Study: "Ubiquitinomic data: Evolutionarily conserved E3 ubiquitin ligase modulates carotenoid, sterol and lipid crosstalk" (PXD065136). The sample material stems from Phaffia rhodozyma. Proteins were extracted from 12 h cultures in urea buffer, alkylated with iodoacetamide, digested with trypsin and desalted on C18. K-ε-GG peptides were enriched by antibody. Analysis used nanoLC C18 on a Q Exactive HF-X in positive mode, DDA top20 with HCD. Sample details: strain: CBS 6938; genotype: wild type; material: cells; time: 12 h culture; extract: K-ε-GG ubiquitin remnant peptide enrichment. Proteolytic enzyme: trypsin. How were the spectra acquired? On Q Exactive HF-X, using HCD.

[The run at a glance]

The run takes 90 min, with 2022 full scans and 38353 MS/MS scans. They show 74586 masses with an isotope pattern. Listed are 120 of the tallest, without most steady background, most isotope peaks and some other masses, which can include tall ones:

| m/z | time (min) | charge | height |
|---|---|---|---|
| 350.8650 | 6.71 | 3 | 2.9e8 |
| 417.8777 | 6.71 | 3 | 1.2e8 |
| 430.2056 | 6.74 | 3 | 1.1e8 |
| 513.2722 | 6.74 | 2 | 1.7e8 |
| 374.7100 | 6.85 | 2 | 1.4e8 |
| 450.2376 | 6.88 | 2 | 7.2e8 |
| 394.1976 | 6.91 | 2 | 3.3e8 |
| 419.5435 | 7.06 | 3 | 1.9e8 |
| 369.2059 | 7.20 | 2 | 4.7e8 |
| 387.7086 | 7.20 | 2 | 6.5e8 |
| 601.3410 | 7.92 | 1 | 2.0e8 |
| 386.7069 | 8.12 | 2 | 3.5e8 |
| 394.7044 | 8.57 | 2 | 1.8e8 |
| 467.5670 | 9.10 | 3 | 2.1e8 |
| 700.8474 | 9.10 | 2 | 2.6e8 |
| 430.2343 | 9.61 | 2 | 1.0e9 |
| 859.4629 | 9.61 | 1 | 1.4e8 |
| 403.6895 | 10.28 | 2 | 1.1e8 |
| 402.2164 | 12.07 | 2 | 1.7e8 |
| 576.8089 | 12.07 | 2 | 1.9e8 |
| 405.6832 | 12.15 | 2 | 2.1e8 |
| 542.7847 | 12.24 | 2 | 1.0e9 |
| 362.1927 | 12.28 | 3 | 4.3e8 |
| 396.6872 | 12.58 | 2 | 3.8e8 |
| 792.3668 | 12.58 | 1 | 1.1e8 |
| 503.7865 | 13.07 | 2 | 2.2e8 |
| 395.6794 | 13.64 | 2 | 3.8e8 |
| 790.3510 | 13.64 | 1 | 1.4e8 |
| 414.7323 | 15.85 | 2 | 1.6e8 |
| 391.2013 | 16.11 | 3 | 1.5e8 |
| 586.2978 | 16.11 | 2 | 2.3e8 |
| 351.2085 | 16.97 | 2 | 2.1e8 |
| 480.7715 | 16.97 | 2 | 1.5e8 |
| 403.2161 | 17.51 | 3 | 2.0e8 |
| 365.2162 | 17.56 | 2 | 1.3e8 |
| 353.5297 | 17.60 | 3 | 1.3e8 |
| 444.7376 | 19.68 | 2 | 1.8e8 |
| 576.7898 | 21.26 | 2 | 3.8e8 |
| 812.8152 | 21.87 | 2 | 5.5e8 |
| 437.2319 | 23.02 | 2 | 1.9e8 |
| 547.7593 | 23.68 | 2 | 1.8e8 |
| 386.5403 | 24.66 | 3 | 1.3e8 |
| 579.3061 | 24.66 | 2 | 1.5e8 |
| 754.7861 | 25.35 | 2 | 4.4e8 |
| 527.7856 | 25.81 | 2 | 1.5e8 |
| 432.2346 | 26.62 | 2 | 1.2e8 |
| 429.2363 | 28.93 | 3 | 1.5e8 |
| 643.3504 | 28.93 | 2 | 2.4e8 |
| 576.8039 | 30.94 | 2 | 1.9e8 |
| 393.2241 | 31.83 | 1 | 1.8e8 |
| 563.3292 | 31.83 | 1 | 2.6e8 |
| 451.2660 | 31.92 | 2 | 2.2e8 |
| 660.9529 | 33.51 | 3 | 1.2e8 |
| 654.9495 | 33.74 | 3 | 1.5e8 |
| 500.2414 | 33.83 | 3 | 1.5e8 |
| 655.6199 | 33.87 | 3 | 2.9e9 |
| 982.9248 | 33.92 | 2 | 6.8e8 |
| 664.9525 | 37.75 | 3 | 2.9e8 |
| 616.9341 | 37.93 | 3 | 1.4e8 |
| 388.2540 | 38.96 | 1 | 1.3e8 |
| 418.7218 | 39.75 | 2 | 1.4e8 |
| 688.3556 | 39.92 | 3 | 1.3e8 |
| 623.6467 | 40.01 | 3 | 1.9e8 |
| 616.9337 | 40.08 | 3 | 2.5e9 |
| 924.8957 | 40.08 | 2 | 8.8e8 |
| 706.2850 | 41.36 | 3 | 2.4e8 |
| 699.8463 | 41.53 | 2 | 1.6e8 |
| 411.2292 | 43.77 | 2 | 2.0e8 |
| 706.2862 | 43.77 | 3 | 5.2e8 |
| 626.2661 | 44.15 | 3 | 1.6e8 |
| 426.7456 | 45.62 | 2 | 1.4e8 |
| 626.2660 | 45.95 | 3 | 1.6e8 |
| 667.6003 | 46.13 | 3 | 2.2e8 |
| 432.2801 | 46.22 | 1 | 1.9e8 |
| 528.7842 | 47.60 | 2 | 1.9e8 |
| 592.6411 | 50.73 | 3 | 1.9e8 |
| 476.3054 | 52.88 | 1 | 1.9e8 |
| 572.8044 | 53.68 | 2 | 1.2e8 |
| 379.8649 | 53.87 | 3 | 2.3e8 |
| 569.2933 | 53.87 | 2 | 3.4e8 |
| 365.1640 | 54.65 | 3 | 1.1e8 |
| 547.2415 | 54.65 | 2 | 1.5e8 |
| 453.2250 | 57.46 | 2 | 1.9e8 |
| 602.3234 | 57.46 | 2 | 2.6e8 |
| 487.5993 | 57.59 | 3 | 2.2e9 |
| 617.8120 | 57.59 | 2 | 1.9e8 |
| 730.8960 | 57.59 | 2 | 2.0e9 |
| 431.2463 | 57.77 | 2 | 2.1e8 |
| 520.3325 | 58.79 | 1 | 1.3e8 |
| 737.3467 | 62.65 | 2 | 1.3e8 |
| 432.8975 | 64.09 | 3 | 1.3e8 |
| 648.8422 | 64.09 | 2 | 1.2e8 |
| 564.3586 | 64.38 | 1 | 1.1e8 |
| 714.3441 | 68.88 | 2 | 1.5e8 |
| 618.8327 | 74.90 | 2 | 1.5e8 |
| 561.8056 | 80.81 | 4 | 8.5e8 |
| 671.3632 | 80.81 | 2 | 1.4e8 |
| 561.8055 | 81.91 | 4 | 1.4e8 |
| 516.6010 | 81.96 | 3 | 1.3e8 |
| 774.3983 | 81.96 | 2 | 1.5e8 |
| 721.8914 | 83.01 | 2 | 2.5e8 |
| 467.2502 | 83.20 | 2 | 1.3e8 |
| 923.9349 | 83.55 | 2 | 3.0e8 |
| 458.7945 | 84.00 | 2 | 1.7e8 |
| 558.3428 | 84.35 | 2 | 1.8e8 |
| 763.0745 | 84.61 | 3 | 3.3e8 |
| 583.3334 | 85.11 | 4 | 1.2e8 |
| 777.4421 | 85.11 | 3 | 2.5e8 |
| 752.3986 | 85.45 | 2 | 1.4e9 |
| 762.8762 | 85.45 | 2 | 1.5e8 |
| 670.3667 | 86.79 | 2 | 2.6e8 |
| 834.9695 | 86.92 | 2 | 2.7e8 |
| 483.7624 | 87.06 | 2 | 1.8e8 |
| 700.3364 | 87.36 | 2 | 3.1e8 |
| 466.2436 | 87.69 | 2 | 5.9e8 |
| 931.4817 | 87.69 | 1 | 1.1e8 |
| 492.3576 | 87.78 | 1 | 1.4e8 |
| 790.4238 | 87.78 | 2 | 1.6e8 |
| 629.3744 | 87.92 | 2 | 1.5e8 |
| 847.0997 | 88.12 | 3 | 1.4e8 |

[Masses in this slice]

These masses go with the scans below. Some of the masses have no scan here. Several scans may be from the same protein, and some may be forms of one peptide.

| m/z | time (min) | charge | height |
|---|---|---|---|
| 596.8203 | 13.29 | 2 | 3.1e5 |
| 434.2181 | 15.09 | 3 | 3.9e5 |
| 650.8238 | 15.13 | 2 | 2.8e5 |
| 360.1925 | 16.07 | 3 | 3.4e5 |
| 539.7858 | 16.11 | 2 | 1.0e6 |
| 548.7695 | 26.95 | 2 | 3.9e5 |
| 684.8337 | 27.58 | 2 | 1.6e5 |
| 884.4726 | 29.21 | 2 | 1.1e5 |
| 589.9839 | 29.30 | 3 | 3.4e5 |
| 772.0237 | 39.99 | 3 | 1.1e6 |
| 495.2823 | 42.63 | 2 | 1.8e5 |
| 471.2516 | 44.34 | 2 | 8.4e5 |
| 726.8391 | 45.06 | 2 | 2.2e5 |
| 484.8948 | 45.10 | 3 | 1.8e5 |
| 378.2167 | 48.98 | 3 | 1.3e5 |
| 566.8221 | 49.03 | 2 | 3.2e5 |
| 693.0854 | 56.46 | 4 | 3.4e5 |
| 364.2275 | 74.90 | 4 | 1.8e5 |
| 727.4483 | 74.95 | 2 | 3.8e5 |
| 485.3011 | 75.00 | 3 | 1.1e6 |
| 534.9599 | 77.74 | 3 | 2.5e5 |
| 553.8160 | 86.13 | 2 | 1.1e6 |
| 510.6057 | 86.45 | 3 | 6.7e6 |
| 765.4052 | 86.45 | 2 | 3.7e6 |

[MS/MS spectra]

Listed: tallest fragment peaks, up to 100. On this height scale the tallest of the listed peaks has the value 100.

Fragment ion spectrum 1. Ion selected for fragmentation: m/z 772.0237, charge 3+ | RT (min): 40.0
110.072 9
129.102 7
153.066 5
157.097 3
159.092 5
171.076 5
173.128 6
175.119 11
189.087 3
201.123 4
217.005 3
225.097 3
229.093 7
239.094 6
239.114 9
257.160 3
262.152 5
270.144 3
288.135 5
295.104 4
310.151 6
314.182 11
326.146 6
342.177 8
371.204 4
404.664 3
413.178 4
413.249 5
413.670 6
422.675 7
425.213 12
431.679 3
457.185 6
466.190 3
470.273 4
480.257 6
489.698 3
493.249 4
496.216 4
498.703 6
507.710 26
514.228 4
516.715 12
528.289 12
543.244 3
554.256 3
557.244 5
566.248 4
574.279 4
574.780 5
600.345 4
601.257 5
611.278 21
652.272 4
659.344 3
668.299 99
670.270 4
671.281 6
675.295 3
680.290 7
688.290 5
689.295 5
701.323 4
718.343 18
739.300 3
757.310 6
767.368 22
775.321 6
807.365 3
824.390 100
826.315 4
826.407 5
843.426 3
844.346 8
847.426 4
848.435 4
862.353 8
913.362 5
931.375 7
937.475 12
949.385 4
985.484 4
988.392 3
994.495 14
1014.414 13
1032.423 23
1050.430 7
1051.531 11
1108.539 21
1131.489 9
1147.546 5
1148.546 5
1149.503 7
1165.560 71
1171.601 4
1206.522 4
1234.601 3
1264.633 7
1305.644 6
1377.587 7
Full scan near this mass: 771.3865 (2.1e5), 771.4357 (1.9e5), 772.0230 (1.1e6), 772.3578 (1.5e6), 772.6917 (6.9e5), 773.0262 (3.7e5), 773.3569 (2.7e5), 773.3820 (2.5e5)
Match: TSHSTSSSSSTVGGGGLGVGGEYSR
Confidence in the match: 99%
Protein: Zn(2)-C6 fungal-type DNA-binding domain (A0A0F7ST08, Phaffia rhodozyma)
Ions assigned:
| m/z | ion |
|---|---|
| 175.12 | y(1) |
| 262.15 | y(2) |
| 425.21 | y(3) |
| 554.26 | y(4) |
| 611.28 | y(5) |
| 668.30 | y(6) |
| 767.37 | y(7) |
| 824.39 | y(8) |
| 937.48 | y(9) |
| 994.50 | y(10) |
| 1108.54 | y(12) |
| 1165.56 | y(13) |
| 1264.63 | y(14) |
| 189.09 | b(2) |
| 326.15 | b(3) |
| 413.18 | b(4) |
| 514.23 | b(5) |
| 601.26 | b(6) |
| 688.29 | b(7) |
| 775.32 | b(8) |
| 862.35 | b(9) |
| 431.68 | b(9)++ |
| 949.39 | b(10) |
| 1050.43 | b(11) |
| 1149.50 | b(12) |
| 1206.52 | b(13) |
| 1377.59 | b(16) |
| 689.30 | b(16)++ |
| 807.37 | y(8)-NH3 |
| 1147.55 | y(13)-H2O |
| 574.28 | y(13)-H2O++ |
| 718.34 | y(16)-NH3++ |
| 171.08 | b(2)-H2O |
| 496.22 | b(5)-H2O |
| 757.31 | b(8)-H2O |
| 844.35 | b(9)-H2O |
| 422.68 | b(9)-H2O++ |
| 931.38 | b(10)-H2O |
| 466.19 | b(10)-H2O++ |
| 1032.42 | b(11)-H2O |
| 516.72 | b(11)-H2O++ |
| 1131.49 | b(12)-H2O |
| 566.25 | b(12)-H2O++ |
| 680.29 | b(16)-H2O++ |
| 129.10 | int VG-CO |
| 157.10 | int VG |
| 173.13 | int TV-CO |
| 201.12 | int TV |
| 225.10 | int SH |
| 229.09 | int GGGG |
| 110.07 | imm(H) |
| 1148.55 | y(13)-H2O isotope |

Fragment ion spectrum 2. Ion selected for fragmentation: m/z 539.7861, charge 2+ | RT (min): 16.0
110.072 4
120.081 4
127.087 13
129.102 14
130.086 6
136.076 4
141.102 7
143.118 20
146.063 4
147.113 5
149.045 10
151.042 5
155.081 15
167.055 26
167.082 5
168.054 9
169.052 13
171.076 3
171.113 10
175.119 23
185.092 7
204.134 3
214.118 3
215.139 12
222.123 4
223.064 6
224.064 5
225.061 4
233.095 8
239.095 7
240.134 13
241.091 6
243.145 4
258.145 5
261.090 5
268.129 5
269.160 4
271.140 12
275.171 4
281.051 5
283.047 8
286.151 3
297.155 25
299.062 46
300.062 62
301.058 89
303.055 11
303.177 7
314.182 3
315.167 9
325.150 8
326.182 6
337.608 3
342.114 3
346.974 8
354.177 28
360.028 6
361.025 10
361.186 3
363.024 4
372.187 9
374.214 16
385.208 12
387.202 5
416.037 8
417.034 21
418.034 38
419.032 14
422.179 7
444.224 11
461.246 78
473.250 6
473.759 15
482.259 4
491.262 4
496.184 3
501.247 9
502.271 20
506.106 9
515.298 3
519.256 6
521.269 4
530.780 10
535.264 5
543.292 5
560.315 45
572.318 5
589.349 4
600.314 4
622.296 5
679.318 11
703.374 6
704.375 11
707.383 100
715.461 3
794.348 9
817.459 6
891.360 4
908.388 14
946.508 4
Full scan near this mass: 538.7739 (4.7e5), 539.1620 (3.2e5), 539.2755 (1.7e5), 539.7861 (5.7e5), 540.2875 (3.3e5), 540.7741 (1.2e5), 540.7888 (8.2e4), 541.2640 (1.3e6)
Match: EK(gg)FVSAQR
Confidence in the match: 95%
Protein: ATP-dependent RNA helicase (A0A0F7STA2, Phaffia rhodozyma)
Ions assigned:
| m/z | ion |
|---|---|
| 175.12 | y(1) |
| 303.18 | y(2) |
| 374.21 | y(3) |
| 461.25 | y(4) |
| 560.32 | y(5) |
| 707.38 | y(6) |
| 372.19 | b(2) |
| 519.26 | b(3) |
| 286.15 | y(2)-NH3 |
| 444.22 | y(4)-NH3 |
| 222.12 | y(4)-H2O++ |
| 543.29 | y(5)-NH3 |
| 354.18 | b(2)-H2O |
| 501.25 | b(3)-H2O |
| 600.31 | b(4)-H2O |
| 491.26 | a(3) |
| 530.78 | prec-H2O++ |
| 240.13 | int VSA-H2O |
| 258.15 | int VSA |
| 120.08 | imm(F) |

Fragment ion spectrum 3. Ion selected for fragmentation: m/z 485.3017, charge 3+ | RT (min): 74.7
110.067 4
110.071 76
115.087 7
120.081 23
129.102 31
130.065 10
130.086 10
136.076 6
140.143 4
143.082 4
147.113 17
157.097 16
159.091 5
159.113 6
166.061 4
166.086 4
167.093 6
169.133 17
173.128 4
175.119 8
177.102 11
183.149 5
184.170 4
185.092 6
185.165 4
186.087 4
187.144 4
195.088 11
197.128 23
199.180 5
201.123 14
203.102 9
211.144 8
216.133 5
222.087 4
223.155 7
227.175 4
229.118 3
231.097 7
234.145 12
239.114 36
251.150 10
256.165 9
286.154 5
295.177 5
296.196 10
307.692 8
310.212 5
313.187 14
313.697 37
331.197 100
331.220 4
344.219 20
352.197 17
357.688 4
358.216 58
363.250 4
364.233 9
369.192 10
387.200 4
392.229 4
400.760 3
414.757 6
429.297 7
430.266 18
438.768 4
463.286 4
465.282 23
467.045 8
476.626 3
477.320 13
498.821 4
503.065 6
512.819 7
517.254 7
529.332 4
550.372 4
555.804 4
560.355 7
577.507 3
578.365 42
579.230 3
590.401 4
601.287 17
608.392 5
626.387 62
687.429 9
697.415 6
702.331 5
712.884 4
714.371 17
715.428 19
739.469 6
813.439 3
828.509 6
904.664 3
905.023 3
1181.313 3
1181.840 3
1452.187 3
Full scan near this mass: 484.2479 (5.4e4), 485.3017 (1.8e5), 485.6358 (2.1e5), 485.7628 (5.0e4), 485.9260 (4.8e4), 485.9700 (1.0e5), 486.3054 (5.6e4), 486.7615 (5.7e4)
Match: THLLLHLPVVPSK
Confidence in the match: 99%
Protein: Ferredoxin (A0A0F7SI14, Phaffia rhodozyma)
Ions assigned:
| m/z | ion |
|---|---|
| 147.11 | y(1) |
| 234.15 | y(2) |
| 331.20 | y(3) |
| 430.27 | y(4) |
| 529.33 | y(5) |
| 626.39 | y(6) |
| 313.70 | y(6)++ |
| 739.47 | y(7) |
| 438.77 | y(8)++ |
| 608.39 | y(11)++ |
| 239.11 | b(2) |
| 352.20 | b(3) |
| 465.28 | b(4) |
| 578.37 | b(5) |
| 715.43 | b(6) |
| 358.22 | b(6)++ |
| 828.51 | b(7) |
| 414.76 | b(7)++ |
| 463.29 | b(8)++ |
| 512.82 | b(9)++ |
| 129.10 | y(1)-H2O |
| 130.09 | y(1)-NH3 |
| 216.13 | y(2)-H2O |
| 313.19 | y(3)-H2O |
| 157.10 | y(3)-H2O++ |
| 256.17 | y(5)-H2O++ |
| 560.36 | b(5)-H2O |
| 697.42 | b(6)-H2O |
| 550.37 | a(5) |
| 687.43 | a(6) |
| 169.13 | int PV-CO |
| 183.15 | int LP-CO |
| 185.09 | int PS |
| 197.13 | int PV |
| 199.18 | int LL-CO |
| 211.14 | int LP |
| 223.16 | int HL-CO |
| 227.18 | int LL |
| 251.15 | int HL |
| 296.20 | int PVV |
| 310.21 | int LPV |
| 364.23 | int HLL |
| 477.32 | int HLLL |
| 110.07 | imm(H) |

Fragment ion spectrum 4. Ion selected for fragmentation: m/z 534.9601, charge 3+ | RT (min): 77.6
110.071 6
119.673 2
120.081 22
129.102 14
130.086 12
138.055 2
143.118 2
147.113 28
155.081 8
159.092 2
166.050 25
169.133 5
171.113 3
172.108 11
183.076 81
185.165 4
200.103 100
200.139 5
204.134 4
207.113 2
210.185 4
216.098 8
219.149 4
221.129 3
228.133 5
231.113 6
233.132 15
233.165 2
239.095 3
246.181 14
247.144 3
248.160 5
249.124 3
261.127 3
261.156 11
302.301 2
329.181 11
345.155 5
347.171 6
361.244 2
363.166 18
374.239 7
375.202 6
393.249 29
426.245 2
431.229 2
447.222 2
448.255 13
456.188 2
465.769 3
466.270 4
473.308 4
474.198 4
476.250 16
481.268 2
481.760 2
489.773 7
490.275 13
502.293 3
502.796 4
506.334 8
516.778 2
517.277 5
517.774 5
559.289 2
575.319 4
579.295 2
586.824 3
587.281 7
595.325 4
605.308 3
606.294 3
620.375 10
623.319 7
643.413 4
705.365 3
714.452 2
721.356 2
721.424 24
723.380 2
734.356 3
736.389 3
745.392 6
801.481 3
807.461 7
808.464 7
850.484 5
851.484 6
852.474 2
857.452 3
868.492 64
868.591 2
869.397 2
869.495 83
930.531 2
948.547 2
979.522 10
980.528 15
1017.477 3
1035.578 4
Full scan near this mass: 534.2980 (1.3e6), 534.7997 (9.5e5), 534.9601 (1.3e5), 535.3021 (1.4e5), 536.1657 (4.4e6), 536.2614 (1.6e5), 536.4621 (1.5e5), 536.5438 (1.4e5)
Match: IGPYHSFSAGLVIGGK
Confidence in the match: 90%
Protein: ATP-dependent RNA helicase (A0A0F7STA2, Phaffia rhodozyma)
Ions assigned:
| m/z | ion |
|---|---|
| 147.11 | y(1) |
| 204.13 | y(2) |
| 261.16 | y(3) |
| 374.24 | y(4) |
| 473.31 | y(5) |
| 643.41 | y(7) |
| 714.45 | y(8) |
| 801.48 | y(9) |
| 948.55 | y(10) |
| 1035.58 | y(11) |
| 586.82 | y(12)++ |
| 745.39 | y(15)++ |
| 171.11 | b(2) |
| 431.23 | b(4) |
| 1017.48 | b(10) |
| 129.10 | y(1)-H2O |
| 130.09 | y(1)-NH3 |
| 465.77 | y(10)-H2O++ |
| 466.27 | y(10)-NH3++ |
| 736.39 | y(15)-H2O++ |
| 143.12 | a(2) |
| 110.07 | imm(H) |
| 120.08 | imm(F) |

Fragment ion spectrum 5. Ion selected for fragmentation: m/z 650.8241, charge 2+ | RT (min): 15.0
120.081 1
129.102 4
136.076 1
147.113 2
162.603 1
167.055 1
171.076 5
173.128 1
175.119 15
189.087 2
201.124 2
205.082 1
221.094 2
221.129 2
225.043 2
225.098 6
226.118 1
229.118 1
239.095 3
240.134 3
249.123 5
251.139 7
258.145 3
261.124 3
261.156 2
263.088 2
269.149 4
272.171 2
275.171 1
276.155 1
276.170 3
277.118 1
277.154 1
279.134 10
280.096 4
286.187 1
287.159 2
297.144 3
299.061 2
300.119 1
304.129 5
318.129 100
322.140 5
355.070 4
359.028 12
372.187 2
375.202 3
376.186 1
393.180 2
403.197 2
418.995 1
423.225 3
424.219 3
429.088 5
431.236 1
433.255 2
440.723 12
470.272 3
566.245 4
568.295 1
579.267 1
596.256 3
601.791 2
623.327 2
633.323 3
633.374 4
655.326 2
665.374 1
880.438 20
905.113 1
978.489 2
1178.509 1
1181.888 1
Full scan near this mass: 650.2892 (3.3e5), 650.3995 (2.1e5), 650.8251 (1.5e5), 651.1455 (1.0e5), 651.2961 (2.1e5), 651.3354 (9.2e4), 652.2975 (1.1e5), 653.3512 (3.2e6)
Match: YGTVPQSHGAGAR
Confidence in the match: 99%
Protein: non-specific serine/threonine protein kinase (A0A0F7SHA9, Phaffia rhodozyma)
Ions assigned:
| m/z | ion |
|---|---|
| 175.12 | y(1) |
| 431.24 | y(5) |
| 568.30 | y(6) |
| 655.33 | y(7) |
| 880.44 | y(9) |
| 440.72 | y(9)++ |
| 221.09 | b(2) |
| 322.14 | b(3) |
| 304.13 | b(3)-H2O |
| 403.20 | b(4)-H2O |
| 240.13 | int GTV-H2O |
| 258.15 | int GTV |
| 136.08 | imm(Y) |

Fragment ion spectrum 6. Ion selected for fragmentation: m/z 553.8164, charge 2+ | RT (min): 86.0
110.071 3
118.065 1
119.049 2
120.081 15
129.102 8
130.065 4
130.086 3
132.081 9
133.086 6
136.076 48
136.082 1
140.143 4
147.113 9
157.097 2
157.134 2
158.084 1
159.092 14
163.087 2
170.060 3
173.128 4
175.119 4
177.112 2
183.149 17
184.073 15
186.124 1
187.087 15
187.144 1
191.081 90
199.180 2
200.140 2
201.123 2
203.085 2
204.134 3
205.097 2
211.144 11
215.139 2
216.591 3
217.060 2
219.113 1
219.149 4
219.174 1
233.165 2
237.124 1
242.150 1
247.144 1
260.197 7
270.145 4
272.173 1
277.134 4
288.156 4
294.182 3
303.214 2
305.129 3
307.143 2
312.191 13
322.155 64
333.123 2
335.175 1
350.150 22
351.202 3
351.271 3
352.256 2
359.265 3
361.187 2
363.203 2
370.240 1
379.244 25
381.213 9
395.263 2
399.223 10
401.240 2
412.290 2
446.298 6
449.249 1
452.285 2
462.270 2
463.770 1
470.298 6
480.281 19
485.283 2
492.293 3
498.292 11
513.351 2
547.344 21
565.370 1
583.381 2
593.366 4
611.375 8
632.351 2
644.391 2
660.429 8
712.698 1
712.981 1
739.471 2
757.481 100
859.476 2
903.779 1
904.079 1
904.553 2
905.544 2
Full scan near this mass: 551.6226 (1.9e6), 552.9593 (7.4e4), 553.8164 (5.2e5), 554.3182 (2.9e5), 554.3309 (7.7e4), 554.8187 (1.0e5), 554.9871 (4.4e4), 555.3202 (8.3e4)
Match: YWPITSVLK
Confidence in the match: 99%
Protein: non-specific serine/threonine protein kinase (A0A0F7SHA9, Phaffia rhodozyma)
Ions assigned:
| m/z | ion |
|---|---|
| 147.11 | y(1) |
| 260.20 | y(2) |
| 359.27 | y(3) |
| 446.30 | y(4) |
| 547.34 | y(5) |
| 660.43 | y(6) |
| 757.48 | y(7) |
| 379.24 | y(7)++ |
| 350.15 | b(2) |
| 129.10 | y(1)-H2O |
| 130.09 | y(1)-NH3 |
| 215.14 | y(4)-NH3++ |
| 739.47 | y(7)-H2O |
| 370.24 | y(7)-H2O++ |
| 463.77 | y(8)-NH3++ |
| 322.16 | a(2) |
| 183.15 | int PI-CO |
| 211.14 | int PI |
| 270.15 | int TSV-H2O |
| 288.16 | int TSV |
| 294.18 | int PIT-H2O |
| 312.19 | int PIT |
| 399.22 | int PITS |
| 401.24 | int ITSV |
| 498.29 | int PITSV |
| 611.38 | int PITSVL |
| 136.08 | imm(Y) |
| 159.09 | imm(W) |

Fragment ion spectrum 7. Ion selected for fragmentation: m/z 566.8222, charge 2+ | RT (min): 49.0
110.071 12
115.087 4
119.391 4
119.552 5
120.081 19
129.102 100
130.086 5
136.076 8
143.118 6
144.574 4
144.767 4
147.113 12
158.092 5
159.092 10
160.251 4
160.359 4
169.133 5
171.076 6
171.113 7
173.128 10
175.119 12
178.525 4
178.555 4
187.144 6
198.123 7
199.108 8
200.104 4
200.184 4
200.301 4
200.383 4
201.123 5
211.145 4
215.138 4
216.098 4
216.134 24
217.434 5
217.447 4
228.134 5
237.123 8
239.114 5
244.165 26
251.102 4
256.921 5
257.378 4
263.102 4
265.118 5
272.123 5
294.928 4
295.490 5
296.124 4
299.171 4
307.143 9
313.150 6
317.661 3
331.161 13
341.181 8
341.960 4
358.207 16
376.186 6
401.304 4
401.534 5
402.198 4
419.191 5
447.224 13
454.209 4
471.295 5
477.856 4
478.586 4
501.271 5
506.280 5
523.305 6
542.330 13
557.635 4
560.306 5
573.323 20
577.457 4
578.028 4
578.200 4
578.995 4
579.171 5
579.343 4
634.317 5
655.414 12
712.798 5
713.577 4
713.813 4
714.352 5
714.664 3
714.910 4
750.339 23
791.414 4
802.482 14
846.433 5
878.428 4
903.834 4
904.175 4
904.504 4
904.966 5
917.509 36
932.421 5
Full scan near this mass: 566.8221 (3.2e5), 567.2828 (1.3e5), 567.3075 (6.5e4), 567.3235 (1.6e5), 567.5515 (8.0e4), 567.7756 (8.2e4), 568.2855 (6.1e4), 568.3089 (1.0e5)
Match: SKDFLAINPK
Confidence in the match: 99%
Protein: Glutathione-s-transferase (A0A0F7SQA3, Phaffia rhodozyma)
Ions assigned:
| m/z | ion |
|---|---|
| 147.11 | y(1) |
| 244.17 | y(2) |
| 358.21 | y(3) |
| 471.30 | y(4) |
| 542.33 | y(5) |
| 655.41 | y(6) |
| 802.48 | y(7) |
| 917.51 | y(8) |
| 523.31 | y(9)++ |
| 216.13 | b(2) |
| 331.16 | b(3) |
| 129.10 | y(1)-H2O |
| 130.09 | y(1)-NH3 |
| 341.18 | y(3)-NH3 |
| 198.12 | b(2)-H2O |
| 199.11 | b(2)-NH3 |
| 313.15 | b(3)-H2O |
| 299.17 | int AIN |
| 376.19 | int DFL |
| 447.22 | int DFLA |
| 120.08 | imm(F) |

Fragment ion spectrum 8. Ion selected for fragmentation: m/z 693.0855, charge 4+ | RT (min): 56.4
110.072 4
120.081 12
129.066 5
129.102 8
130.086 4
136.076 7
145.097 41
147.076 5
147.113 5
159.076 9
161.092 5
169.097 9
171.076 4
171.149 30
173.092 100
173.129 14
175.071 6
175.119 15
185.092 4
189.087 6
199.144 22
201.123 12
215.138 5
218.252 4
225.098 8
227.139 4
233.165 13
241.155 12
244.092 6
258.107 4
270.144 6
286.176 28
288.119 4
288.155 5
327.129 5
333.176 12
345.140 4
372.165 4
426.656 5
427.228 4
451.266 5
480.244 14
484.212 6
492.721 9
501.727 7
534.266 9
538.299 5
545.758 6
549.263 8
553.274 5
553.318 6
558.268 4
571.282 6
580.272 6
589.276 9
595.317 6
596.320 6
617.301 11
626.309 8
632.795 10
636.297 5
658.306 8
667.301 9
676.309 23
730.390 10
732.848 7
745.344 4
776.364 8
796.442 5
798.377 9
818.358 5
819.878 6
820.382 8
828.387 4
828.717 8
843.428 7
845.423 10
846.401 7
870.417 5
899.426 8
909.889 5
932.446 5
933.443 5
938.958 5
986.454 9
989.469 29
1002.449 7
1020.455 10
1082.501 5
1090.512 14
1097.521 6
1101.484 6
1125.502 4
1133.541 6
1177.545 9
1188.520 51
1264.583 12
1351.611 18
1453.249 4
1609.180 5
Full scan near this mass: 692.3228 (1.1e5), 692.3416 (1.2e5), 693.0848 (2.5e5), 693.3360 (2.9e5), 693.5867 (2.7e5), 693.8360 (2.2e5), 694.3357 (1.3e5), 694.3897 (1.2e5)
Match: TALPSK(gg)GSSSTSSISSSTGSDLHFGEK
Confidence in the match: 99%
Protein: non-specific serine/threonine protein kinase (A0A0F7SHA9, Phaffia rhodozyma)
Ions assigned:
| m/z | ion |
|---|---|
| 147.11 | y(1) |
| 333.18 | y(3) |
| 480.24 | y(4) |
| 617.30 | y(5) |
| 730.39 | y(6) |
| 845.42 | y(7) |
| 932.45 | y(8) |
| 989.47 | y(9) |
| 1090.51 | y(10) |
| 545.76 | y(10)++ |
| 1177.55 | y(11) |
| 589.28 | y(11)++ |
| 1264.58 | y(12) |
| 632.80 | y(12)++ |
| 1351.61 | y(13) |
| 676.31 | y(13)++ |
| 732.85 | y(14)++ |
| 776.36 | y(15)++ |
| 819.88 | y(16)++ |
| 870.42 | y(17)++ |
| 828.72 | y(24)+++ |
| 173.09 | b(2) |
| 286.18 | b(3) |
| 1020.46 | b(21)++ |
| 129.10 | y(1)-H2O |
| 130.09 | y(1)-NH3 |
| 828.39 | y(7)-NH3 |
| 580.27 | y(11)-H2O++ |
| 667.30 | y(13)-H2O++ |
| 145.10 | a(2) |
| 147.08 | int SS-CO |
| 159.08 | int TG |
| 161.09 | int ST-CO |
| 171.08 | int ST-H2O |
| 173.13 | int SI-CO |
| 175.07 | int SS |
| 185.09 | int PS |
| 189.09 | int ST |
| 201.12 | int SI |
| 270.14 | int SSI-H2O |
| 288.16 | int SSI |
| 427.23 | int PSK(gg) |
| 571.28 | int PSK(gg)GS |
| 110.07 | imm(H) |
| 120.08 | imm(F) |
| 820.38 | y(16)++ isotope |
| 933.44 | y(8) isotope |

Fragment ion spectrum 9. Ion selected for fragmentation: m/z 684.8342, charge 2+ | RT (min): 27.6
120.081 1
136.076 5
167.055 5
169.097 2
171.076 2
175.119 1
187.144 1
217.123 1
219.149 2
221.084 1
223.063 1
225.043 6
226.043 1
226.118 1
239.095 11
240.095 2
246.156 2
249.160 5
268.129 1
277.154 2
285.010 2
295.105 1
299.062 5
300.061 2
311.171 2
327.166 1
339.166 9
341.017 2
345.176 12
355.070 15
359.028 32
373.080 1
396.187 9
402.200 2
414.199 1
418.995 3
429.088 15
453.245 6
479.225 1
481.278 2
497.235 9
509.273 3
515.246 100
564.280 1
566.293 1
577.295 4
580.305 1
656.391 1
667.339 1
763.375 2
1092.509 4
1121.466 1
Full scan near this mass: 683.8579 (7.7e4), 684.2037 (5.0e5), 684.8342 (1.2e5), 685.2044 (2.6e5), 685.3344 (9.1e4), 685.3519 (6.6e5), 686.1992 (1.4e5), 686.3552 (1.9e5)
Match: YLSNQAQSQMAK
Confidence in the match: 90%
Protein: Glutathione-s-transferase (A0A0F7SQA3, Phaffia rhodozyma)
Ions assigned:
| m/z | ion |
|---|---|
| 564.28 | y(5) |
| 763.38 | y(7) |
| 1092.51 | y(10) |
| 277.15 | b(2) |
| 249.16 | a(2) |
| 136.08 | imm(Y) |

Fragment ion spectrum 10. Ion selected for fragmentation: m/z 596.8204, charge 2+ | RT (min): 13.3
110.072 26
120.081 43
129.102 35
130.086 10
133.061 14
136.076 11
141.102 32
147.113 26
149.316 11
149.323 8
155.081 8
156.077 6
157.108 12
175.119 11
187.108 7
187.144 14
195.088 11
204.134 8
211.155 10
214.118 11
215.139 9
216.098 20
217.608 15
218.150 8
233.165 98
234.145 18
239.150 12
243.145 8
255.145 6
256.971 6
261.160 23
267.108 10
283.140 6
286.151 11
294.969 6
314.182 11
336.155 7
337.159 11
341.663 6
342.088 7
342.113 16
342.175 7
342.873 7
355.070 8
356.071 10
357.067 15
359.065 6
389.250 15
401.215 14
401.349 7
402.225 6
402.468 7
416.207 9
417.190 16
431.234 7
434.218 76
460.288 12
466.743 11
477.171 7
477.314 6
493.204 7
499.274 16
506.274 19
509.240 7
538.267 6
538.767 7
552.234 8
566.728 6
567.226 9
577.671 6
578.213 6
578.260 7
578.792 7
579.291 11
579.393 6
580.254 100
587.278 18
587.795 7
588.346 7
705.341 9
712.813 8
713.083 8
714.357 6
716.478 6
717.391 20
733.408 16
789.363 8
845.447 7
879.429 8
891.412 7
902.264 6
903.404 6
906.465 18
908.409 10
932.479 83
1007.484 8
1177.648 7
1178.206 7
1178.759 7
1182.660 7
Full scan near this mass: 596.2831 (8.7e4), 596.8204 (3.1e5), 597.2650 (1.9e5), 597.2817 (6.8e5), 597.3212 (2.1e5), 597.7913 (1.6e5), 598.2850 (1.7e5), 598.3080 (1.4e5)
Match: FISQEQAK(gg)K
Confidence in the match: 99%
Protein: ATP-dependent RNA helicase (A0A0F7STA2, Phaffia rhodozyma)
Ions assigned:
| m/z | ion |
|---|---|
| 147.11 | y(1) |
| 389.25 | y(2) |
| 460.29 | y(3) |
| 588.35 | y(4) |
| 717.39 | y(5) |
| 845.45 | y(6) |
| 932.48 | y(7) |
| 466.74 | y(7)++ |
| 261.16 | b(2) |
| 129.10 | y(1)-H2O |
| 130.09 | y(1)-NH3 |
| 587.28 | b(5)-H2O |
| 233.17 | a(2) |
| 120.08 | imm(F) |

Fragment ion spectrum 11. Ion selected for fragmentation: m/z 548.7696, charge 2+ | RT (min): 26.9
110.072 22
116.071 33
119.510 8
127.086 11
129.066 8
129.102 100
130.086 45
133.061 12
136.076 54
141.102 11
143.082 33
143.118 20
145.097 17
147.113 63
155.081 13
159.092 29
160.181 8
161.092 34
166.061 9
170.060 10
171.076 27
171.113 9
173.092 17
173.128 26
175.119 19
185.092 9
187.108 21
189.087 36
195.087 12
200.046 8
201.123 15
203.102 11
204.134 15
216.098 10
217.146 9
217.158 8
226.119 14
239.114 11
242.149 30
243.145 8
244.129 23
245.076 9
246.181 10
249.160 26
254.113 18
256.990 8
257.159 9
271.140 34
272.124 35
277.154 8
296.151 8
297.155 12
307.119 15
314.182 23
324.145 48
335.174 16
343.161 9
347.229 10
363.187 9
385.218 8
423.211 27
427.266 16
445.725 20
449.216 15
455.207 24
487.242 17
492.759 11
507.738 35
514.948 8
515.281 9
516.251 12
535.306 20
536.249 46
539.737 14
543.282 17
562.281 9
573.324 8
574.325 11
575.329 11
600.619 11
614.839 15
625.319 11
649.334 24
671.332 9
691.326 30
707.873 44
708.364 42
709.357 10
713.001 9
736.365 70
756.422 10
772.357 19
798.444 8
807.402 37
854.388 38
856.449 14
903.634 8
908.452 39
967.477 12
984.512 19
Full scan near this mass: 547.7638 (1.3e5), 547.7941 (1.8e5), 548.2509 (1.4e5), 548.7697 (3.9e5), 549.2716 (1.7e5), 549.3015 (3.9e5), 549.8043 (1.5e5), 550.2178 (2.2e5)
Match: STTASISNMGK
Confidence in the match: 99%
Protein: non-specific serine/threonine protein kinase (A0A0F7SHA9, Phaffia rhodozyma)
Ions assigned:
| m/z | ion |
|---|---|
| 147.11 | y(1) |
| 204.13 | y(2) |
| 335.17 | y(3) |
| 449.22 | y(4) |
| 536.25 | y(5) |
| 649.33 | y(6) |
| 736.37 | y(7) |
| 807.40 | y(8) |
| 908.45 | y(9) |
| 189.09 | b(2) |
| 129.10 | y(1)-H2O |
| 130.09 | y(1)-NH3 |
| 187.11 | y(2)-NH3 |
| 445.73 | y(9)-H2O++ |
| 171.08 | b(2)-H2O |
| 272.12 | b(3)-H2O |
| 343.16 | b(4)-H2O |
| 543.28 | b(6)-H2O |
| 161.09 | a(2) |

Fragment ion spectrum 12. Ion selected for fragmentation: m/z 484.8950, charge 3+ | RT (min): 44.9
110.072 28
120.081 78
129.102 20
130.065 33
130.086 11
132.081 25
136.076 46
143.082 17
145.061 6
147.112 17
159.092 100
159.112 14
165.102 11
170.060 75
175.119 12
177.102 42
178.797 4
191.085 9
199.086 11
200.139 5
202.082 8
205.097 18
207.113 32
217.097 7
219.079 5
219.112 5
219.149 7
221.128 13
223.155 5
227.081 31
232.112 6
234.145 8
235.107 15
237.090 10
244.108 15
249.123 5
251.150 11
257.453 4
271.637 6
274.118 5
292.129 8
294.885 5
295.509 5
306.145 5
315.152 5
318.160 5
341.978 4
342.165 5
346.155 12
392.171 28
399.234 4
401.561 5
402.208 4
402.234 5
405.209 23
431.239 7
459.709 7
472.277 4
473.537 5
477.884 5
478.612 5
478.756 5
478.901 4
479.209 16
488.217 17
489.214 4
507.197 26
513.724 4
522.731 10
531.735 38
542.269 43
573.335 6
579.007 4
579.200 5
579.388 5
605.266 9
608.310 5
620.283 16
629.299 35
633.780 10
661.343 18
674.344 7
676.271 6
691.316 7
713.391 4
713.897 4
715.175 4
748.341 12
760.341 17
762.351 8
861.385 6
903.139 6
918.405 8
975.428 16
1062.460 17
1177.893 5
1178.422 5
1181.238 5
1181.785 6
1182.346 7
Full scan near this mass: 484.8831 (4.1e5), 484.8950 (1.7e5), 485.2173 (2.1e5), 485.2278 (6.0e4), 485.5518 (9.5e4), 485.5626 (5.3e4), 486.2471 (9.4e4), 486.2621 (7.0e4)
Match: HIYQYGALDGC(cam)R
Confidence in the match: 99%
Protein: Early meiotic induction protein 1 (A0A0F7SKY5, Phaffia rhodozyma)
Ions assigned:
| m/z | ion |
|---|---|
| 175.12 | y(1) |
| 392.17 | y(3) |
| 507.20 | y(4) |
| 620.28 | y(5) |
| 691.32 | y(6) |
| 748.34 | y(7) |
| 251.15 | b(2) |
| 542.27 | b(4) |
| 271.64 | b(4)++ |
| 762.35 | b(6) |
| 223.16 | a(2) |
| 110.07 | imm(H) |
| 136.08 | imm(Y) |

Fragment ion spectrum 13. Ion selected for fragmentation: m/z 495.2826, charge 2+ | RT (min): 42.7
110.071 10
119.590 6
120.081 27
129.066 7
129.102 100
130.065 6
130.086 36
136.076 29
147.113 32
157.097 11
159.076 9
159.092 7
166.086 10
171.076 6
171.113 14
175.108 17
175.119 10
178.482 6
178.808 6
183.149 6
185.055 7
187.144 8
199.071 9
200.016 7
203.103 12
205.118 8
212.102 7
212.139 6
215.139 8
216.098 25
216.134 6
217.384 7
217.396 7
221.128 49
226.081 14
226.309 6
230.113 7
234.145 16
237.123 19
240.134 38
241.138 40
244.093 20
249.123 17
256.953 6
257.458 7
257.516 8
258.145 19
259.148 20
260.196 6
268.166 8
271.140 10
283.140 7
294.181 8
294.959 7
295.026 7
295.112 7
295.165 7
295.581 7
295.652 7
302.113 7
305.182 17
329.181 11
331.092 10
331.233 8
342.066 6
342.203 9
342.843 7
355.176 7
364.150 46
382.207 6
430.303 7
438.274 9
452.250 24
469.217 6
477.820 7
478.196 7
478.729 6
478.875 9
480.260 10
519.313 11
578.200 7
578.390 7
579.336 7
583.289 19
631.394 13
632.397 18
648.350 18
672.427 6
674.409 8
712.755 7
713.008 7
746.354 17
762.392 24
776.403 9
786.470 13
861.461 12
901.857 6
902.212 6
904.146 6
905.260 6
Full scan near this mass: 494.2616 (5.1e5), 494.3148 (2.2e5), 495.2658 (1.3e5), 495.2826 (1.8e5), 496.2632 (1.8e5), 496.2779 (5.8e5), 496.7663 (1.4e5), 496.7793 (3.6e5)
Match: KVNPAWFK
Confidence in the match: 90%
Protein: Glutathione-s-transferase (A0A0F7SQA3, Phaffia rhodozyma)
Ions assigned:
| m/z | ion |
|---|---|
| 147.11 | y(1) |
| 294.18 | y(2) |
| 480.26 | y(3) |
| 648.35 | y(5) |
| 762.39 | y(6) |
| 861.46 | y(7) |
| 129.10 | y(1)-H2O |
| 130.09 | y(1)-NH3 |
| 120.08 | imm(F) |
| 159.09 | imm(W) |
Probable second peptide in the scan: TTNEIVALK (2+, m/z 494.79): b(2) 203.10, y(2) 260.20, y(3) 331.23, y(4) 430.30, y(6) 672.43, y(7) 786.47

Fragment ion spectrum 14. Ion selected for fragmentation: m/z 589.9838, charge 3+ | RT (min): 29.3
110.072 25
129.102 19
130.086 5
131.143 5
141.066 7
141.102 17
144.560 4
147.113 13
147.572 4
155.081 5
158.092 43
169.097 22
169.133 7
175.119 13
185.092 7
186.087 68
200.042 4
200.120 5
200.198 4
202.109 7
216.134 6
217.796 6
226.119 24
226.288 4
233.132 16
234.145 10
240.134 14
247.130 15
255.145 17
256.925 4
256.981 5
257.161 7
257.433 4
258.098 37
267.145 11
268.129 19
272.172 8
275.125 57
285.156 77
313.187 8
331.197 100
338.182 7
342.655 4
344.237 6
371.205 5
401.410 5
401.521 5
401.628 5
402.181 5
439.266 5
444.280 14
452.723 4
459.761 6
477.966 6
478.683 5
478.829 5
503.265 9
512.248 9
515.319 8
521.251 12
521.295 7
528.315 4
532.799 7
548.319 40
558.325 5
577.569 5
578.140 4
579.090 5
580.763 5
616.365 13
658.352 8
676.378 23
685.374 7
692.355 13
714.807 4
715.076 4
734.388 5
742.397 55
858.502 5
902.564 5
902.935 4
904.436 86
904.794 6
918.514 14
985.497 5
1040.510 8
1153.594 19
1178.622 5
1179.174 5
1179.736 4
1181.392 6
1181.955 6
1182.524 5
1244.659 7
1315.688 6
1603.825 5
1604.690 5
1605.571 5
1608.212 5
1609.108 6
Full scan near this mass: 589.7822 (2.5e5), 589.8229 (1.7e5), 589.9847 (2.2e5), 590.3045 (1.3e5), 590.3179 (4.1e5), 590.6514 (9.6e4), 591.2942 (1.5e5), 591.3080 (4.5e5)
Match: NAVPAAGSNQK(gg)TALPSK
Confidence in the match: 99%
Protein: non-specific serine/threonine protein kinase (A0A0F7SHA9, Phaffia rhodozyma)
Ions assigned:
| m/z | ion |
|---|---|
| 147.11 | y(1) |
| 234.15 | y(2) |
| 331.20 | y(3) |
| 444.28 | y(4) |
| 515.32 | y(5) |
| 616.37 | y(6) |
| 858.50 | y(7) |
| 1244.66 | y(11) |
| 1315.69 | y(12) |
| 658.35 | y(12)++ |
| 742.40 | y(14)++ |
| 186.09 | b(2) |
| 285.16 | b(3) |
| 129.10 | y(1)-H2O |
| 130.09 | y(1)-NH3 |
| 216.13 | y(2)-H2O |
| 313.19 | y(3)-H2O |
| 267.15 | b(3)-H2O |
| 268.13 | b(3)-NH3 |
| 1603.83 | b(16)-H2O |
| 158.09 | a(2) |
| 257.16 | a(3) |
| 240.13 | int PAA |
| 528.32 | int K(gg)TAL |

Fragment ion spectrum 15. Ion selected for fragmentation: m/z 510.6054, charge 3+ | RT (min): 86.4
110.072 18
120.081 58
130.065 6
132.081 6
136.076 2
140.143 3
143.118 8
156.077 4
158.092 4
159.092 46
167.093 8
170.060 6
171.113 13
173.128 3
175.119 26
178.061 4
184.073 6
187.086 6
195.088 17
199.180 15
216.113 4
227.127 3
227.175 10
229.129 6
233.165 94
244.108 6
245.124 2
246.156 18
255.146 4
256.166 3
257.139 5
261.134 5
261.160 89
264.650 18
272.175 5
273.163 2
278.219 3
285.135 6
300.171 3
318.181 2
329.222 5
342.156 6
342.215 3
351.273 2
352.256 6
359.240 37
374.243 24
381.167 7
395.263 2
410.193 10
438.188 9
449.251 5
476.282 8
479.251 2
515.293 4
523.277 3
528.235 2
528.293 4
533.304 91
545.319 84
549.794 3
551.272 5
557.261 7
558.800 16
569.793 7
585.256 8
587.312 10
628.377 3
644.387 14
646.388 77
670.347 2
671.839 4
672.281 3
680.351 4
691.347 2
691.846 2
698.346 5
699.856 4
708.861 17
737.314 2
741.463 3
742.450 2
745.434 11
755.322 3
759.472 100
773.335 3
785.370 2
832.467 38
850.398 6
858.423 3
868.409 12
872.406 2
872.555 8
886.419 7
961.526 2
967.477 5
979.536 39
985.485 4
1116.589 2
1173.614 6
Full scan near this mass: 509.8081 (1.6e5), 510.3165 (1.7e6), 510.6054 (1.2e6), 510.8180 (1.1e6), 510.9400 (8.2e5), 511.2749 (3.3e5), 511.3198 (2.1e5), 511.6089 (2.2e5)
Match: LGWGHFSTVWLAR
Confidence in the match: 99%
Protein: non-specific serine/threonine protein kinase (A0A0F7SHA9, Phaffia rhodozyma)
Ions assigned:
| m/z | ion |
|---|---|
| 175.12 | y(1) |
| 246.16 | y(2) |
| 359.24 | y(3) |
| 545.32 | y(4) |
| 273.16 | y(4)++ |
| 644.39 | y(5) |
| 745.43 | y(6) |
| 832.47 | y(7) |
| 979.54 | y(8) |
| 1116.59 | y(9) |
| 558.80 | y(9)++ |
| 1173.61 | y(10) |
| 587.31 | y(10)++ |
| 680.35 | y(11)++ |
| 708.86 | y(12)++ |
| 171.11 | b(2) |
| 551.27 | b(5) |
| 698.35 | b(6) |
| 785.37 | b(7) |
| 886.42 | b(8) |
| 985.49 | b(9) |
| 158.09 | y(1)-NH3 |
| 229.13 | y(2)-NH3 |
| 342.22 | y(3)-NH3 |
| 528.29 | y(4)-NH3 |
| 264.65 | y(4)-NH3++ |
| 961.53 | y(8)-H2O |
| 549.79 | y(9)-H2O++ |
| 671.84 | y(11)-NH3++ |
| 699.86 | y(12)-H2O++ |
| 868.41 | b(8)-H2O |
| 967.48 | b(9)-H2O |
| 143.12 | a(2) |
| 523.28 | a(5) |
| 670.35 | a(6) |
| 858.42 | a(8) |
| 167.09 | int GH-CO |
| 195.09 | int GH |
| 216.11 | int GW-CO |
| 244.11 | int GW |
| 257.14 | int HF-CO |
| 272.18 | int WL-CO |
| 285.14 | int HF |
| 300.17 | int WL |
| 342.16 | int GHF |
| 381.17 | int WGH |
| 438.19 | int GWGH |
| 528.24 | int WGHF |
| 110.07 | imm(H) |
| 120.08 | imm(F) |
| 159.09 | imm(W) |

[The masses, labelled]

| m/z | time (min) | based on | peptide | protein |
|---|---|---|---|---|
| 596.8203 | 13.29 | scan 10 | FISQEQAK(gg)K | ATP-dependent RNA helicase (A0A0F7STA2) |
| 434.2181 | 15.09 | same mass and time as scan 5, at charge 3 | YGTVPQSHGAGAR | non-specific serine/threonine protein kinase (A0A0F7SHA9) |
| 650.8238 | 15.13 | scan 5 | YGTVPQSHGAGAR | non-specific serine/threonine protein kinase (A0A0F7SHA9) |
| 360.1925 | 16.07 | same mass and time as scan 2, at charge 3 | EK(gg)FVSAQR | ATP-dependent RNA helicase (A0A0F7STA2) |
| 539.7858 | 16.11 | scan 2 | EK(gg)FVSAQR | ATP-dependent RNA helicase (A0A0F7STA2) |
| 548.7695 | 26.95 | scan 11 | STTASISNMGK | non-specific serine/threonine protein kinase (A0A0F7SHA9) |
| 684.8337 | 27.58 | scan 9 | YLSNQAQSQMAK | Glutathione-s-transferase (A0A0F7SQA3) |
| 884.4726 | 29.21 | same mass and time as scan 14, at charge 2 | NAVPAAGSNQK(gg)TALPSK | non-specific serine/threonine protein kinase (A0A0F7SHA9) |
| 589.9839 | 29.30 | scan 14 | NAVPAAGSNQK(gg)TALPSK | non-specific serine/threonine protein kinase (A0A0F7SHA9) |
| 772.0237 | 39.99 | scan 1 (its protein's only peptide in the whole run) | TSHSTSSSSSTVGGGGLGVGGEYSR | Zn(2)-C6 fungal-type DNA-binding domain (A0A0F7ST08) (rests on one peptide) |
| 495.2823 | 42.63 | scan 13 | KVNPAWFK | Glutathione-s-transferase (A0A0F7SQA3) |
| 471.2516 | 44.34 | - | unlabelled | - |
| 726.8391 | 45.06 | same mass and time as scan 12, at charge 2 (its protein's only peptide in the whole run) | HIYQYGALDGC(cam)R | Early meiotic induction protein 1 (A0A0F7SKY5) (rests on one peptide) |
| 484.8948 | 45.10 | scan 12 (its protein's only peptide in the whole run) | HIYQYGALDGC(cam)R | Early meiotic induction protein 1 (A0A0F7SKY5) (rests on one peptide) |
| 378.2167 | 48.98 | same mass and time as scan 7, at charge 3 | SKDFLAINPK | Glutathione-s-transferase (A0A0F7SQA3) |
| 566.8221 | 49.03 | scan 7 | SKDFLAINPK | Glutathione-s-transferase (A0A0F7SQA3) |
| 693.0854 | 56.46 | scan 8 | TALPSK(gg)GSSSTSSISSSTGSDLHFGEK | non-specific serine/threonine protein kinase (A0A0F7SHA9) |
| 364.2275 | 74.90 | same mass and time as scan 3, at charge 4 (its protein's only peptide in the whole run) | THLLLHLPVVPSK | Ferredoxin (A0A0F7SI14) (rests on one peptide) |
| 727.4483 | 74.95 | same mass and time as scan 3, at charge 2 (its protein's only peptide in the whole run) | THLLLHLPVVPSK | Ferredoxin (A0A0F7SI14) (rests on one peptide) |
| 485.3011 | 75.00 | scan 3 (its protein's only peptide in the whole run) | THLLLHLPVVPSK | Ferredoxin (A0A0F7SI14) (rests on one peptide) |
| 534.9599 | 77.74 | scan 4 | IGPYHSFSAGLVIGGK | ATP-dependent RNA helicase (A0A0F7STA2) |
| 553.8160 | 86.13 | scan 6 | YWPITSVLK | non-specific serine/threonine protein kinase (A0A0F7SHA9) |
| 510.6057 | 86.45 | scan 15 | LGWGHFSTVWLAR | non-specific serine/threonine protein kinase (A0A0F7SHA9) |
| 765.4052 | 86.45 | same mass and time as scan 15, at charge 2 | LGWGHFSTVWLAR | non-specific serine/threonine protein kinase (A0A0F7SHA9) |

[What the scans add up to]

- Scans 2, 4 and 10: 3 peptides of ATP-dependent RNA helicase (A0A0F7STA2, Phaffia rhodozyma). These scans cover residues 159-174, 519-527 and 685-692 of its 786 residues.
- Scans 5, 6, 8, 11, 14 and 15: 6 peptides of non-specific serine/threonine protein kinase (A0A0F7SHA9, Phaffia rhodozyma). These scans cover residues 15-25, 98-110, 322-359, 492-504 and 651-659 of its 785 residues.
- Scans 7, 9 and 13: 3 peptides of Glutathione-s-transferase (A0A0F7SQA3, Phaffia rhodozyma). These scans cover residues 65-74, 128-135 and 235-246 of its 255 residues.